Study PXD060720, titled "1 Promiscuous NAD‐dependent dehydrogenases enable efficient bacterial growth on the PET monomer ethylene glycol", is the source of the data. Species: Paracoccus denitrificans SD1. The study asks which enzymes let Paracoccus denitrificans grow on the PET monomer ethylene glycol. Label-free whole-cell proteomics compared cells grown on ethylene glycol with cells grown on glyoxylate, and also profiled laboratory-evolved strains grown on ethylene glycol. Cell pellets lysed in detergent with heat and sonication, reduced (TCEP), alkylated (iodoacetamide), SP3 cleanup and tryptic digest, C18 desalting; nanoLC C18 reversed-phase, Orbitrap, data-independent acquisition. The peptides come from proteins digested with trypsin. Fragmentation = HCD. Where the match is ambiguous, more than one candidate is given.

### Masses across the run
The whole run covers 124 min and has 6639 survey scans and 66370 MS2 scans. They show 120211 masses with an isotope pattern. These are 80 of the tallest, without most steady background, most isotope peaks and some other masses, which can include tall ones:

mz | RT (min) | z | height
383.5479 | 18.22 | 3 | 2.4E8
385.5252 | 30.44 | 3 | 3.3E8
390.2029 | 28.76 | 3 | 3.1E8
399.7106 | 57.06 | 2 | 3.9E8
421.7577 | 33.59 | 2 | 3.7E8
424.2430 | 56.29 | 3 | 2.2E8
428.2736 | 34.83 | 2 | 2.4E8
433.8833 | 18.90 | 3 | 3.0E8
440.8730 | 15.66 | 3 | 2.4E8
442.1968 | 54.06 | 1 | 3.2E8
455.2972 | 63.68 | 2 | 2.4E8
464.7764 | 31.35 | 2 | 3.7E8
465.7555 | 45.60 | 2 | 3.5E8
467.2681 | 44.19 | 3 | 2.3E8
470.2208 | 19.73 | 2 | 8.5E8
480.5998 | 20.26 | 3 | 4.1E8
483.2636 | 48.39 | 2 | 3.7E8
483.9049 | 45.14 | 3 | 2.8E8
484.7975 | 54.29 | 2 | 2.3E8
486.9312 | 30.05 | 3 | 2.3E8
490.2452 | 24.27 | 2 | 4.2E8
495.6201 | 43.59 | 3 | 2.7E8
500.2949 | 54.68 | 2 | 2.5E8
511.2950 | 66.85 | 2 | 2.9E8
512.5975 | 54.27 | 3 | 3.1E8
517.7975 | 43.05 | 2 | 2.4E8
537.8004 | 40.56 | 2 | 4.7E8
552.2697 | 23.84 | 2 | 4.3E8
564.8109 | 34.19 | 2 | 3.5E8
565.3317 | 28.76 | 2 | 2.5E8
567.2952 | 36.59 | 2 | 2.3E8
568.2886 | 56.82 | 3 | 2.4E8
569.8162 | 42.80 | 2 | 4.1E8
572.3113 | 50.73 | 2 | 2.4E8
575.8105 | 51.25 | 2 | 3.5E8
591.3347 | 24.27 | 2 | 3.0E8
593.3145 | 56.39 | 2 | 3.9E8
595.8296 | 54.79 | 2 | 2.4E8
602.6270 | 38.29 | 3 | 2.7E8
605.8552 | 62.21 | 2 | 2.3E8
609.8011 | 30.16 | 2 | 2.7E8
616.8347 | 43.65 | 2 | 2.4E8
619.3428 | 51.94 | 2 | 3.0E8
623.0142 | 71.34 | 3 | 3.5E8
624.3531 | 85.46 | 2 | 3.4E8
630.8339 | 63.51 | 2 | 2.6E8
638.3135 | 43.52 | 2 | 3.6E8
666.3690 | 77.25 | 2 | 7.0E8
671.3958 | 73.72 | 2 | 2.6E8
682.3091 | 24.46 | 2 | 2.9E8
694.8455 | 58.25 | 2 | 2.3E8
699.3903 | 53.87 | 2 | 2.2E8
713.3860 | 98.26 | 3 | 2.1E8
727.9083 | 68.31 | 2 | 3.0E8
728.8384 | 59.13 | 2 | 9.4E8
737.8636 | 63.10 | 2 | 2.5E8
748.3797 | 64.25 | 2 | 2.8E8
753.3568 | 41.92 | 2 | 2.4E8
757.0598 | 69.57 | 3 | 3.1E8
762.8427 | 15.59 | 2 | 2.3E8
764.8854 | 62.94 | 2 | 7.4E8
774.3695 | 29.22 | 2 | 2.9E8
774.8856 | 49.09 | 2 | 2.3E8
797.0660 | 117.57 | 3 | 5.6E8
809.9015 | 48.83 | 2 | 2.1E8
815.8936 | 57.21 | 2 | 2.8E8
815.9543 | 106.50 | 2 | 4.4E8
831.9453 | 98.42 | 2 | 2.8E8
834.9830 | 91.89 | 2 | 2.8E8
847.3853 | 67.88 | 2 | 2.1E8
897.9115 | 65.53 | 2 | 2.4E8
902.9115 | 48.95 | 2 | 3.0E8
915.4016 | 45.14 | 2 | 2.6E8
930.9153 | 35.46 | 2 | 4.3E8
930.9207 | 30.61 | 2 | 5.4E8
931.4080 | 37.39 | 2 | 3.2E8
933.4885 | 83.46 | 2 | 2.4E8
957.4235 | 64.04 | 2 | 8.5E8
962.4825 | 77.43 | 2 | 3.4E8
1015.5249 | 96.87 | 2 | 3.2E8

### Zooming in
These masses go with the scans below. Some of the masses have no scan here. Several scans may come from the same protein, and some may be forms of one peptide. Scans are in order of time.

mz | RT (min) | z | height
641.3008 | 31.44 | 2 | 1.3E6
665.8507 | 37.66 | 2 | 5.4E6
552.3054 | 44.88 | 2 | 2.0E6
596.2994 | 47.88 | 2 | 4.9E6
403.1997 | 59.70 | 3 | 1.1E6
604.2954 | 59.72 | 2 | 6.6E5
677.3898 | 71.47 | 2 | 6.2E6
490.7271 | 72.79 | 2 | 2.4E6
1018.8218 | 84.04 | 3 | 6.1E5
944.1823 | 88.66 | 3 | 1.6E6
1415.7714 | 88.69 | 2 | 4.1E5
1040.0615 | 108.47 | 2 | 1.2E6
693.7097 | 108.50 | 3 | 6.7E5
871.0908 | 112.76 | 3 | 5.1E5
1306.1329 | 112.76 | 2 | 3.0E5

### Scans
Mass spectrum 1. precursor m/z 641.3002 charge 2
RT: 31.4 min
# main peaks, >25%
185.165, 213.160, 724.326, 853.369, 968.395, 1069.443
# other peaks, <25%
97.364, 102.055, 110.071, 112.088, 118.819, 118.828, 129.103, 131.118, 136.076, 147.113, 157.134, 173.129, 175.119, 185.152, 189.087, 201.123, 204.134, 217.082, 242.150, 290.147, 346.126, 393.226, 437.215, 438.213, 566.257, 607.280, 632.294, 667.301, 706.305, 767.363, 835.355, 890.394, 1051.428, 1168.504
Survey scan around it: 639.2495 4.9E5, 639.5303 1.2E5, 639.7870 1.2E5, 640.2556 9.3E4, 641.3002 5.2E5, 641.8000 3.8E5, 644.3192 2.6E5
What each peak is: 175.119 = y1 | 290.147 = y2 | 437.215 = y3 | 566.257 = y4 | 667.301 = y5 | 724.326 = y6 | 853.369 = y7 | 968.395 = y8 | 1069.443 = y9 | 1168.504 = y10 | 213.160 = b2 | 835.355 = y7-H2O | 1051.428 = y9-H2O | 185.165 = a2 | 632.294 = precursor-H2O 2+ | 173.129 = internal-VT-CO | 189.087 = internal-TD-CO | 201.123 = internal-VT | 217.082 = internal-TD | 346.126 = internal-TDE | 102.055 = immonium E | 112.088 = immonium R-NH3
Proposed peptides:
1. LVTDEGTEFDR	0.99
Protein: 2-deoxycytidine 5-triphosphate deaminase (Pden_1865, A1B368)

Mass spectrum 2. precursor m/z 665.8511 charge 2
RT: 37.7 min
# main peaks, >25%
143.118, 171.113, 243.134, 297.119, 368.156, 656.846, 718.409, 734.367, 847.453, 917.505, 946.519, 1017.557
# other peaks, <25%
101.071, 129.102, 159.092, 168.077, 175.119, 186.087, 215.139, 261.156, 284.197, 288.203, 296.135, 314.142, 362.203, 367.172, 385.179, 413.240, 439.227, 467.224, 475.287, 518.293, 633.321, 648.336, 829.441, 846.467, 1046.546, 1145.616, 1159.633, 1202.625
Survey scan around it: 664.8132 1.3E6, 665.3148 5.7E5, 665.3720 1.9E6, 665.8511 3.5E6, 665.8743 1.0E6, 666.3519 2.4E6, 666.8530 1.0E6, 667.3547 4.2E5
What each peak is: 175.119 = y1 | 288.203 = y2 | 518.293 = y4 | 633.321 = y5 | 734.367 = y6 | 847.453 = y7 | 946.519 = y8 | 1017.557 = y9 | 1145.616 = y10 | 186.087 = b2 | 314.142 = b3 | 385.179 = b4 | 829.441 = y7-H2O | 168.077 = b2-H2O | 296.135 = b3-H2O | 297.119 = b3-NH3 | 367.172 = b4-H2O | 368.156 = b4-NH3 | 467.224 = b5-NH3 | 101.071 = a1 | 656.846 = precursor-H2O 2+ | 215.139 = internal-LT | 243.134 = internal-EL
Proposed peptides:
1. QGQAVLTDTELR	0.99
Protein: 2-deoxycytidine 5-triphosphate deaminase (Pden_1865, A1B368)
Probable second peptide in the scan: AVLEAQGSVLTNK (2+, m/z 665.37): 171.113 = b2 | 261.156 = y2 | 284.197 = b3 | 362.203 = y3 | 413.240 = b4 | 475.287 = y4 | 718.409 = y7 | 846.467 = y8 | 917.505 = y9 | 1046.546 = y10 | 1159.633 = y11

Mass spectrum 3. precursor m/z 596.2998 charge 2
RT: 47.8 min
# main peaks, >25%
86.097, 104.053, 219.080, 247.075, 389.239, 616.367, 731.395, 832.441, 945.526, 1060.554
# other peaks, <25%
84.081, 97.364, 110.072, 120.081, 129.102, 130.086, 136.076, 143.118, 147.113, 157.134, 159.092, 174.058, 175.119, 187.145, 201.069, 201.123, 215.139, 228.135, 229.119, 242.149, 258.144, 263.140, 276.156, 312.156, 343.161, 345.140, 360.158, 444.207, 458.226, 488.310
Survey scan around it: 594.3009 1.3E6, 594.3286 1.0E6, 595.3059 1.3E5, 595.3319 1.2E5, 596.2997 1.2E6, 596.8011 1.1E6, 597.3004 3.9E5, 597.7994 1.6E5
What each peak is: 147.113 = y1 | 276.156 = y2 | 389.239 = y3 | 488.310 = y4 | 616.367 = y6 | 731.395 = y7 | 832.441 = y8 | 945.526 = y9 | 1060.554 = y10 | 247.075 = b2 | 360.158 = b3 | 129.102 = y1-H2O | 130.086 = y1-NH3 | 258.144 = y2-H2O | 219.080 = a2 | 187.145 = internal-LT-CO | 201.123 = internal-DL-CO | 215.139 = internal-LT | 228.135 = internal-GAV | 229.119 = internal-DL | 343.161 = internal-DGAV | 345.140 = internal-TDGA | 84.081 = immonium K-NH3 | 86.097 = immonium L/I | 104.053 = immonium M
Proposed peptides:
1. MDLTDGAVLEK	0.99
Protein: 2-deoxycytidine 5-triphosphate deaminase (Pden_1865, A1B368)

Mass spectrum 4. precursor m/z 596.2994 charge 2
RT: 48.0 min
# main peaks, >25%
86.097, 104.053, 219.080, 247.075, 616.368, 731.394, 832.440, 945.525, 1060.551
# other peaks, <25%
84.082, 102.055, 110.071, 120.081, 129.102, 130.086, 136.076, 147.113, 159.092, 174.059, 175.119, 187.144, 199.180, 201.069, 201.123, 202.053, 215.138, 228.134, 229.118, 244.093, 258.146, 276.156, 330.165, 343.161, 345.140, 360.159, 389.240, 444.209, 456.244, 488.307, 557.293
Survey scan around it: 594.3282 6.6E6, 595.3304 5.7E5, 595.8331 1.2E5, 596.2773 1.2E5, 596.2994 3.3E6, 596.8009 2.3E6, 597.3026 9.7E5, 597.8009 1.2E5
Same precursor as scan 3 and at about the same time. Shared peaks include that scan's y2, y3, y4, y6, y7, y8, y9 and y10.
What each peak is: 147.113 = y1 | 276.156 = y2 | 389.240 = y3 | 488.307 = y4 | 616.368 = y6 | 731.394 = y7 | 832.440 = y8 | 945.525 = y9 | 1060.551 = y10 | 247.075 = b2 | 360.159 = b3 | 129.102 = y1-H2O | 130.086 = y1-NH3 | 258.146 = y2-H2O | 219.080 = a2 | 187.144 = internal-LT-CO | 201.123 = internal-DL-CO | 215.138 = internal-LT | 228.134 = internal-GAV | 229.118 = internal-DL | 244.093 = internal-DGA | 330.165 = internal-DLT | 343.161 = internal-DGAV | 345.140 = internal-TDGA | 84.082 = immonium K-NH3 | 86.097 = immonium L/I | 102.055 = immonium E | 104.053 = immonium M
Proposed peptides:
1. MDLTDGAVLEK	0.99
Protein: 2-deoxycytidine 5-triphosphate deaminase (Pden_1865, A1B368)

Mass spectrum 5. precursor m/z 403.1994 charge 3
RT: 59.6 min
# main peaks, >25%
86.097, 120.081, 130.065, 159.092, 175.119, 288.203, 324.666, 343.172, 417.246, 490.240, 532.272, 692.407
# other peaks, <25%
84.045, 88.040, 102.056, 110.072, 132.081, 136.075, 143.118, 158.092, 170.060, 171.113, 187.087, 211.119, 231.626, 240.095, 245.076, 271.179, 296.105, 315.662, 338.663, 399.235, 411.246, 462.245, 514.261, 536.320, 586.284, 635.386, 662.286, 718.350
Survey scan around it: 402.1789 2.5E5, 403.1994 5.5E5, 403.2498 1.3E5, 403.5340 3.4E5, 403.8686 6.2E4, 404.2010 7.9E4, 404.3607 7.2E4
What each peak is: 175.119 = y1 | 288.203 = y2 | 417.246 = y3 | 532.272 = y4 | 718.350 = y5 | 343.172 = b3 | 490.240 = b4 | 338.663 = b5 2+ | 158.092 = y1-NH3 | 271.179 = y2-NH3 | 399.235 = y3-H2O | 514.261 = y4-H2O | 211.119 = b2-NH3 | 462.245 = a4 | 245.076 = internal-DE | 84.045 = immonium E-H2O | 86.097 = immonium L/I | 88.040 = immonium D | 102.056 = immonium E | 120.081 = immonium F | 159.092 = immonium W
Proposed peptides:
1. ARDFWDELR	0.99
Protein: 2-deoxycytidine 5-triphosphate deaminase (Pden_1865, A1B368)

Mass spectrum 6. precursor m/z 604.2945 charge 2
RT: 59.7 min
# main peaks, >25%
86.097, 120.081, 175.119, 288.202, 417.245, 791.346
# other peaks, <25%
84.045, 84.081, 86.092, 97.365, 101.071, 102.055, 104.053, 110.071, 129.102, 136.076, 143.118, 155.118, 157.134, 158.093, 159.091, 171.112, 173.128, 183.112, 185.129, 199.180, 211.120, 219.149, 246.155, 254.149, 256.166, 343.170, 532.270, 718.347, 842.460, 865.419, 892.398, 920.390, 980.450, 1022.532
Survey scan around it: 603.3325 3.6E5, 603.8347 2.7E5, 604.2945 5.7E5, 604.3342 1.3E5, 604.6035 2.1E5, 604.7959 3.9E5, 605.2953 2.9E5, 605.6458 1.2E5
Same neutral mass as scan 5, in a different charge state and at about the same time. Recurring here: scan 5's b3, y1, y2, y3, y4 and y5.
What each peak is: 175.119 = y1 | 288.202 = y2 | 417.245 = y3 | 532.270 = y4 | 718.347 = y5 | 865.419 = y6 | 980.450 = y7 | 343.170 = b3 | 791.346 = b6 | 920.390 = b7 | 158.093 = y1-NH3 | 211.120 = b2-NH3 | 892.398 = a7 | 84.045 = immonium E-H2O | 86.097 = immonium L/I | 102.055 = immonium E | 120.081 = immonium F | 159.091 = immonium W
Proposed peptides:
1. ARDFWDELR	0.99
Protein: 2-deoxycytidine 5-triphosphate deaminase (Pden_1865, A1B368)

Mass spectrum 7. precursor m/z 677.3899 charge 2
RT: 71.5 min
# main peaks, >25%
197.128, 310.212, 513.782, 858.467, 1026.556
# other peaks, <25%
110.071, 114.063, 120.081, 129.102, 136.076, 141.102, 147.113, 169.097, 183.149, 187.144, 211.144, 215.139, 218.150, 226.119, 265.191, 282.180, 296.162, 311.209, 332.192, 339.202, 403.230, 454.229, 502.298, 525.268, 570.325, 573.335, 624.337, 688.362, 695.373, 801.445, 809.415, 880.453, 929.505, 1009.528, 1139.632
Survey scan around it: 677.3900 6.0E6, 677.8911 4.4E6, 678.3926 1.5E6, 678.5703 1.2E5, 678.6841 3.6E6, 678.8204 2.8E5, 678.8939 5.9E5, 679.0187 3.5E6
What each peak is: 147.113 = y1 | 218.150 = y2 | 332.192 = y3 | 403.230 = y4 | 502.298 = y5 | 573.335 = y6 | 688.362 = y7 | 801.445 = y8 | 858.467 = y9 | 929.505 = y10 | 1026.556 = y11 | 513.782 = y11 2+ | 1139.632 = y12 | 570.325 = y12 2+ | 215.139 = b2 | 129.102 = y1-H2O | 1009.528 = y11-NH3 | 197.128 = b2-H2O | 310.212 = b3-H2O | 187.144 = a2 | 141.102 = internal-PA-CO | 169.097 = internal-PA | 183.149 = internal-LP-CO | 211.144 = internal-LP | 226.119 = internal-PAG | 282.180 = internal-LPA | 339.202 = internal-LPAG | 454.229 = internal-PAGLD | 525.268 = internal-PAGLDA
Proposed peptides:
1. LTLPAGLDAVANAK	0.99
Protein: 2-deoxycytidine 5-triphosphate deaminase (Pden_1865, A1B368)

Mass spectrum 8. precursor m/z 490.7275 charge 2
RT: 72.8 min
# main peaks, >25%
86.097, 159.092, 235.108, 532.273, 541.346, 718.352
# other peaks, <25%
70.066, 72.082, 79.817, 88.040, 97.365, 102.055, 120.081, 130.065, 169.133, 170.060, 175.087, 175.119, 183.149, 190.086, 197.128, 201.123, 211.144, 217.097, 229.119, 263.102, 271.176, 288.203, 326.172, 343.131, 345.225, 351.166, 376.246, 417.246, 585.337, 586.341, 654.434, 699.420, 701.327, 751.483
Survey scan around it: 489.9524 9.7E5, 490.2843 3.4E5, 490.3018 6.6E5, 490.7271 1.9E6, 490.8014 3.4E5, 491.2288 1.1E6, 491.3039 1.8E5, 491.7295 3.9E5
Relative to scan 6, the neutral mass is about 227.13 Da lighter. Shared peaks include scan 6's y1, y2, y3, y4 and y5.
What each peak is: 175.119 = y1 | 288.203 = y2 | 417.246 = y3 | 532.273 = y4 | 718.352 = y5 | 263.102 = b2 | 271.176 = y2-NH3 | 701.327 = y5-NH3 | 351.166 = y5-NH3 2+ | 88.040 = a1 | 235.108 = a2 | 86.097 = immonium L/I | 102.055 = immonium E | 120.081 = immonium F | 159.092 = immonium W
Proposed peptides:
1. DFWDELR	0.99
Protein: 2-deoxycytidine 5-triphosphate deaminase (Pden_1865, A1B368)
Probable second peptide in the scan: DLPLPVIGR (2+, m/z 490.30): 229.119 = b2 | 326.172 = b3 | 345.225 = y3 | 541.346 = y5 | 654.434 = y6 | 751.483 = y7

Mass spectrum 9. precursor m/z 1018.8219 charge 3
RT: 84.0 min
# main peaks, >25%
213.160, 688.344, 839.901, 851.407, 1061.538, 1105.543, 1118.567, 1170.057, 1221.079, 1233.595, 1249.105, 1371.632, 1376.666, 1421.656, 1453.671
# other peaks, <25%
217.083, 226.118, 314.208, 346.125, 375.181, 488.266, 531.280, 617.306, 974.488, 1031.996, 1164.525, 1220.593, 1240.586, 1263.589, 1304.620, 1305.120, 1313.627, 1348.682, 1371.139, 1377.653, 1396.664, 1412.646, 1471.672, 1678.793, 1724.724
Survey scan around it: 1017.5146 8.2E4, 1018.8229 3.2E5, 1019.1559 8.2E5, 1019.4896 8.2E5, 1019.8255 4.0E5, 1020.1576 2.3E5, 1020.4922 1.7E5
What each peak is: 375.181 = y3 | 488.266 = y4 | 617.306 = y5 | 688.344 = y6 | 851.407 = y7 | 1061.538 = y9 | 531.280 = y9 2+ | 1118.567 = y10 | 1233.595 = y11 | 1396.664 = y12 | 1453.671 = y13 | 1678.793 = y15 | 839.901 = y15 2+ | 974.488 = y17 2+ | 1031.996 = y18 2+ | 1105.543 = y19 2+ | 1170.057 = y20 2+ | 1220.593 = y21 2+ | 1249.105 = y22 2+ | 1313.627 = y23 2+ | 1371.139 = y24 2+ | 1421.656 = y25 2+ | 213.160 = b2 | 314.208 = b3 | 1263.589 = b11 | 1376.666 = b12 | 1240.586 = y22-NH3 2+ | 1304.620 = y23-H2O 2+ | 1305.120 = y23-NH3 2+ | 1412.646 = y25-H2O 2+ | 1348.682 = a12 | 217.083 = internal-TD | 226.118 = internal-PQ | 346.125 = internal-TDE | 1371.632 = y24 2+ isotope
Proposed peptides:
1. LVTDEGTEFDRLPQGYDGPIYAEICPR	0.90
Protein: 2-deoxycytidine 5-triphosphate deaminase (Pden_1865, A1B368)

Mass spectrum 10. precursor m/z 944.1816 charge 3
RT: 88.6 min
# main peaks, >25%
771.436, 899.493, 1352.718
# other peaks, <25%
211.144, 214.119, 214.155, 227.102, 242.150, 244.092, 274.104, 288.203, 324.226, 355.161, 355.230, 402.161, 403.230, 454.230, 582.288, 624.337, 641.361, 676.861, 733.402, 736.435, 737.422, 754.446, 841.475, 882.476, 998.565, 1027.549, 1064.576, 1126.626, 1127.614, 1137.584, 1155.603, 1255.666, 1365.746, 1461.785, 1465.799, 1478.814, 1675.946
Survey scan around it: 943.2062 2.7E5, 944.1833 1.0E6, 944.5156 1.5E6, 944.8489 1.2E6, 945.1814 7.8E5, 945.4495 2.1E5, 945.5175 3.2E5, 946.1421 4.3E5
What each peak is: 288.203 = y2 | 403.230 = y3 | 771.436 = y7 | 899.493 = y8 | 998.565 = y9 | 1126.626 = y10 | 1255.666 = y11 | 1352.718 = y12 | 676.861 = y12 2+ | 1465.799 = y13 | 733.402 = y13 2+ | 1675.946 = y15 | 242.150 = b2 | 355.230 = b3 | 641.361 = b7 | 754.446 = b8 | 841.475 = b9 | 1027.549 = b11 | 1155.603 = b12 | 1365.746 = b14 | 1478.814 = b15 | 882.476 = y8-NH3 | 624.337 = b7-NH3 | 736.435 = b8-H2O | 737.422 = b8-NH3 | 1137.584 = b12-H2O | 1461.785 = b15-NH3 | 214.155 = a2 | 211.144 = internal-PI | 227.102 = internal-PE | 244.092 = internal-DQ | 274.104 = internal-SAD | 324.226 = internal-PIL | 355.161 = internal-PEQ | 402.161 = internal-SADQ | 454.230 = internal-DQPI | 582.288 = internal-PEQVQ
Proposed peptides:
1. QLIASGAISADQPILPEQVQPASLDLR	0.99
Protein: 2-deoxycytidine 5-triphosphate deaminase (Pden_1865, A1B368)

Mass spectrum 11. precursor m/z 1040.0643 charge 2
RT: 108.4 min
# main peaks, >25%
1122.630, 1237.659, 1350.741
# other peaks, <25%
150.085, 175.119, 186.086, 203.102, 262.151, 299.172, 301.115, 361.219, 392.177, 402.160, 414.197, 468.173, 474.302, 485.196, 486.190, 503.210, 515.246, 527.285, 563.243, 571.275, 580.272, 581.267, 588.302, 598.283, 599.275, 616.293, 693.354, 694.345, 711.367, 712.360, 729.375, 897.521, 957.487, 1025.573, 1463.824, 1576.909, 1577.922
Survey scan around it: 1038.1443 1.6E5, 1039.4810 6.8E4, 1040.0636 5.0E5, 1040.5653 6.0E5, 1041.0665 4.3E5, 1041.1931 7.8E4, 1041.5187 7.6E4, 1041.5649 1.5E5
What each peak is: 175.119 = y1 | 262.151 = y2 | 361.219 = y3 | 474.302 = y4 | 897.521 = y7 | 1025.573 = y9 | 1122.630 = y10 | 1237.659 = y11 | 1350.741 = y12 | 1463.824 = y13 | 1576.909 = y14 | 203.102 = b2 | 503.210 = b5 | 616.293 = b6 | 729.375 = b7 | 957.487 = b9 | 485.196 = b5-H2O | 598.283 = b6-H2O | 711.367 = b7-H2O | 588.302 = a6 | 186.086 = internal-GQ | 299.172 = internal-GQL | 301.115 = internal-DGQ | 402.160 = internal-TDGQ | 414.197 = internal-DGQL | 1577.922 = y14 isotope
Proposed peptides:
1. TTDGQLILDPGAFYILVSR	0.90
Protein: 2-deoxycytidine 5-triphosphate deaminase (Pden_1865, A1B368)

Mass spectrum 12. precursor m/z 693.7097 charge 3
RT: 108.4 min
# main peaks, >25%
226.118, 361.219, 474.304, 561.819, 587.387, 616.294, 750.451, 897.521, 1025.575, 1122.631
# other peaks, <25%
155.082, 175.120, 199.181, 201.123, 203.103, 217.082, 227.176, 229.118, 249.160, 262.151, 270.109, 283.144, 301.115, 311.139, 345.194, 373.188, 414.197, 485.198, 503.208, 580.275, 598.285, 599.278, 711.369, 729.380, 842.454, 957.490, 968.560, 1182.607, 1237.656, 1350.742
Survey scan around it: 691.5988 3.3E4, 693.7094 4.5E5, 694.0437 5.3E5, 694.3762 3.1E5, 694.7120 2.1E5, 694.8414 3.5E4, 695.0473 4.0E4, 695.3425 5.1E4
The same neutral mass as scan 11, at another charge and at about the same time. Recurring here: scan 11's y2, y3, y4, y7, y9, y10, y11 and y12.
What each peak is: 175.120 = y1 | 262.151 = y2 | 361.219 = y3 | 474.304 = y4 | 587.387 = y5 | 750.451 = y6 | 897.521 = y7 | 968.560 = y8 | 1025.575 = y9 | 1122.631 = y10 | 561.819 = y10 2+ | 1237.656 = y11 | 1350.742 = y12 | 203.103 = b2 | 503.208 = b5 | 616.294 = b6 | 729.380 = b7 | 957.490 = b9 | 1182.607 = b12 | 485.198 = b5-H2O | 598.285 = b6-H2O | 711.369 = b7-H2O | 155.082 = internal-PG | 199.181 = internal-LI-CO | 201.123 = internal-LD-CO | 217.082 = internal-TD | 226.118 = internal-PGA | 227.176 = internal-LI | 229.118 = internal-LD | 270.109 = internal-DPG | 283.144 = internal-FY-CO | 301.115 = internal-DGQ | 311.139 = internal-FY | 373.188 = internal-PGAF | 414.197 = internal-DGQL
Proposed peptides:
1. TTDGQLILDPGAFYILVSR	0.99
Protein: 2-deoxycytidine 5-triphosphate deaminase (Pden_1865, A1B368)

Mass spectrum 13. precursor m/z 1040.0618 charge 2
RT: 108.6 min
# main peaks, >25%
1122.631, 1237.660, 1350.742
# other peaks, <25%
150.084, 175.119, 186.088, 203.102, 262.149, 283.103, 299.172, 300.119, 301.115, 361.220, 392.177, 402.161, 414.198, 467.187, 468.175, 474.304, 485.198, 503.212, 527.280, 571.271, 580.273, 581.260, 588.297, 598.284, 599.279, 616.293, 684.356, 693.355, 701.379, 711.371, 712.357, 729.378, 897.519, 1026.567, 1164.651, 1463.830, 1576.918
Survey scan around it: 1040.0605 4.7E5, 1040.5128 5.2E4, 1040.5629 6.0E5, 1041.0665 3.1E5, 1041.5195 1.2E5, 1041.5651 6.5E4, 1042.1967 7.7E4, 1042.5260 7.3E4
The same neutral mass as scan 12, at another charge and at about the same time. The peaks in common include scan 12's y1, y2, y3, y4, y7, y10, y11 and y12.
What each peak is: 175.119 = y1 | 262.149 = y2 | 361.220 = y3 | 474.304 = y4 | 897.519 = y7 | 1122.631 = y10 | 1237.660 = y11 | 1350.742 = y12 | 1463.830 = y13 | 1576.918 = y14 | 203.102 = b2 | 503.212 = b5 | 616.293 = b6 | 729.378 = b7 | 300.119 = b3-H2O | 485.198 = b5-H2O | 598.284 = b6-H2O | 711.371 = b7-H2O | 712.357 = b7-NH3 | 588.297 = a6 | 701.379 = a7 | 186.088 = internal-GQ | 299.172 = internal-GQL | 301.115 = internal-DGQ | 402.161 = internal-TDGQ | 414.198 = internal-DGQL
Proposed peptides:
1. TTDGQLILDPGAFYILVSR	0.99
Protein: 2-deoxycytidine 5-triphosphate deaminase (Pden_1865, A1B368)

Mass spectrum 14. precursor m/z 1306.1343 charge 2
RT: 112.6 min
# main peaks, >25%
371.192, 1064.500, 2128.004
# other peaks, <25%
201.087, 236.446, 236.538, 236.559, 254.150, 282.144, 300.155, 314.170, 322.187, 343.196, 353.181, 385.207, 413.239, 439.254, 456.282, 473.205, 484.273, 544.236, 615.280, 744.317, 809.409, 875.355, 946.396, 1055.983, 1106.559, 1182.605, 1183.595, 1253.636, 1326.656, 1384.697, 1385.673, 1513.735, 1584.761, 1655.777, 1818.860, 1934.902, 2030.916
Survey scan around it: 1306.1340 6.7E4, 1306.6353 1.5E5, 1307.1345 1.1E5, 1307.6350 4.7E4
What each peak is: 322.187 = y2 | 809.409 = y7 | 1182.605 = y10 | 1253.636 = y11 | 1384.697 = y12 | 1513.735 = y13 | 1584.761 = y14 | 1655.777 = y15 | 1818.860 = y16 | 2030.916 = y18 | 2128.004 = y19 | 1064.500 = y19 2+ | 201.087 = b2 | 300.155 = b3 | 371.192 = b4 | 484.273 = b5 | 1055.983 = y19-NH3 2+ | 282.144 = b3-H2O | 353.181 = b4-H2O | 343.196 = a4 | 456.282 = a5 | 473.205 = internal-PPDY | 615.280 = internal-PPDYAA
Proposed peptides:
1. EAVAIPPDYAAEMAPYLAMVGEFR	0.99
Protein: 2-deoxycytidine 5-triphosphate deaminase (Pden_1865, A1B368)

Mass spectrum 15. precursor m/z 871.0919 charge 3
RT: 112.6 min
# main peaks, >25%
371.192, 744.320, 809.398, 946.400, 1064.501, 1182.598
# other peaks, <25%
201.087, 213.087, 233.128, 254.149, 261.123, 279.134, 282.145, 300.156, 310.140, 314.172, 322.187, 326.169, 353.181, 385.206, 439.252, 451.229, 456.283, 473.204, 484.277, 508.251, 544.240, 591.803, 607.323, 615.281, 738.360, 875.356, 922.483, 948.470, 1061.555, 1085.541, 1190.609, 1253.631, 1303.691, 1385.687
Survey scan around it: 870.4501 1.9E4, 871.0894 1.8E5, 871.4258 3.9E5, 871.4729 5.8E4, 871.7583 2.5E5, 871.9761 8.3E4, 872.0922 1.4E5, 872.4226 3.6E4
Same neutral mass as scan 14, at another charge and at about the same time. The peaks in common include that scan's b3, b4, b5, y2, y7, y10, y11 and y19 2+.
What each peak is: 322.187 = y2 | 451.229 = y3 | 508.251 = y4 | 607.323 = y5 | 738.360 = y6 | 809.398 = y7 | 922.483 = y8 | 1085.541 = y9 | 1182.598 = y10 | 591.803 = y10 2+ | 1253.631 = y11 | 1064.501 = y19 2+ | 201.087 = b2 | 300.156 = b3 | 371.192 = b4 | 484.277 = b5 | 282.145 = b3-H2O | 353.181 = b4-H2O | 456.283 = a5 | 233.128 = internal-PY-CO | 261.123 = internal-PY | 310.140 = internal-PPD | 473.204 = internal-PPDY | 544.240 = internal-PPDYA | 615.281 = internal-PPDYAA
Proposed peptides:
1. EAVAIPPDYAAEMAPYLAMVGEFR	0.99
Protein: 2-deoxycytidine 5-triphosphate deaminase (Pden_1865, A1B368)
Probable second peptide in the scan: PDLLIELFSEEIPAR (2+, m/z 871.47): 213.087 = b2 | 326.169 = b3 | 439.252 = b4 | 1190.609 = y10 | 1303.691 = y11

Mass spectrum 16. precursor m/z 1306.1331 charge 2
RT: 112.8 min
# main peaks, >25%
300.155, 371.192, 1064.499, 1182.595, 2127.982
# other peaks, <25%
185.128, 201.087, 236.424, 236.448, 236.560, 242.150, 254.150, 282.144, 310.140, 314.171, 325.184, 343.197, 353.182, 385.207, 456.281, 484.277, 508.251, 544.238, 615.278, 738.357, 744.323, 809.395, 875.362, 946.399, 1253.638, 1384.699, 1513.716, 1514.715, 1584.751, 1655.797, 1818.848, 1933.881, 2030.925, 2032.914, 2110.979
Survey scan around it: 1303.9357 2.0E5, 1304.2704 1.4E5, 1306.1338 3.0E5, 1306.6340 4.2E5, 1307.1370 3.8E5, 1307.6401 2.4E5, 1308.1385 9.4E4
The same neutral mass as scan 15, at another charge and at about the same time. The peaks in common include scan 15's b4, b5, y4, y6, y7, y10, y11 and y19 2+.
What each peak is: 508.251 = y4 | 738.357 = y6 | 809.395 = y7 | 1182.595 = y10 | 1253.638 = y11 | 1513.716 = y13 | 1584.751 = y14 | 1655.797 = y15 | 1818.848 = y16 | 1933.881 = y17 | 2030.925 = y18 | 2127.982 = y19 | 1064.499 = y19 2+ | 201.087 = b2 | 300.155 = b3 | 371.192 = b4 | 484.277 = b5 | 2110.979 = y19-NH3 | 282.144 = b3-H2O | 353.182 = b4-H2O | 343.197 = a4 | 456.281 = a5 | 185.128 = internal-AI | 242.150 = internal-AVA | 310.140 = internal-PPD | 544.238 = internal-PPDYA | 615.278 = internal-PPDYAA | 1514.715 = y13 isotope
Proposed peptides:
1. EAVAIPPDYAAEMAPYLAMVGEFR	0.99
Protein: 2-deoxycytidine 5-triphosphate deaminase (Pden_1865, A1B368)

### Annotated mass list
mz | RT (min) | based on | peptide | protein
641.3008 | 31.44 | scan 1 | LVTDEGTEFDR | 2-deoxycytidine 5-triphosphate deaminase (A1B368)
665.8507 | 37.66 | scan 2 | QGQAVLTDTELR | 2-deoxycytidine 5-triphosphate deaminase (A1B368)
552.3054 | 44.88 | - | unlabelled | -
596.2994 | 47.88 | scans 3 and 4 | MDLTDGAVLEK | 2-deoxycytidine 5-triphosphate deaminase (A1B368)
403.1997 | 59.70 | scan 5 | ARDFWDELR | 2-deoxycytidine 5-triphosphate deaminase (A1B368)
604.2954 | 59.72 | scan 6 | ARDFWDELR | 2-deoxycytidine 5-triphosphate deaminase (A1B368)
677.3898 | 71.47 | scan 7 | LTLPAGLDAVANAK | 2-deoxycytidine 5-triphosphate deaminase (A1B368)
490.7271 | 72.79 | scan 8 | DFWDELR | 2-deoxycytidine 5-triphosphate deaminase (A1B368)
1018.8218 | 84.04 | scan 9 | LVTDEGTEFDRLPQGYDGPIYAEICPR | 2-deoxycytidine 5-triphosphate deaminase (A1B368)
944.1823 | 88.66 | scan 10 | QLIASGAISADQPILPEQVQPASLDLR | 2-deoxycytidine 5-triphosphate deaminase (A1B368)
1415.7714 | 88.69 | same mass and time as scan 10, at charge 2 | QLIASGAISADQPILPEQVQPASLDLR | 2-deoxycytidine 5-triphosphate deaminase (A1B368)
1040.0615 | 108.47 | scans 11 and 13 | TTDGQLILDPGAFYILVSR | 2-deoxycytidine 5-triphosphate deaminase (A1B368)
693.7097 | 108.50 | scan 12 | TTDGQLILDPGAFYILVSR | 2-deoxycytidine 5-triphosphate deaminase (A1B368)
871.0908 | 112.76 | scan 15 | EAVAIPPDYAAEMAPYLAMVGEFR | 2-deoxycytidine 5-triphosphate deaminase (A1B368)
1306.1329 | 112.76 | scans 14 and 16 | EAVAIPPDYAAEMAPYLAMVGEFR | 2-deoxycytidine 5-triphosphate deaminase (A1B368)

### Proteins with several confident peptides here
- Scans 1, 2, 3, 4, 5, 6, 7, 8, 9, 10, 11, 12, 13, 14, 15 and 16: 10 peptides of 2-deoxycytidine 5-triphosphate deaminase (Pden_1865, A1B368). These scans cover residues 18-44, 76-86, 98-111, 123-149, 168-179 and 233-284 of its 361 residues.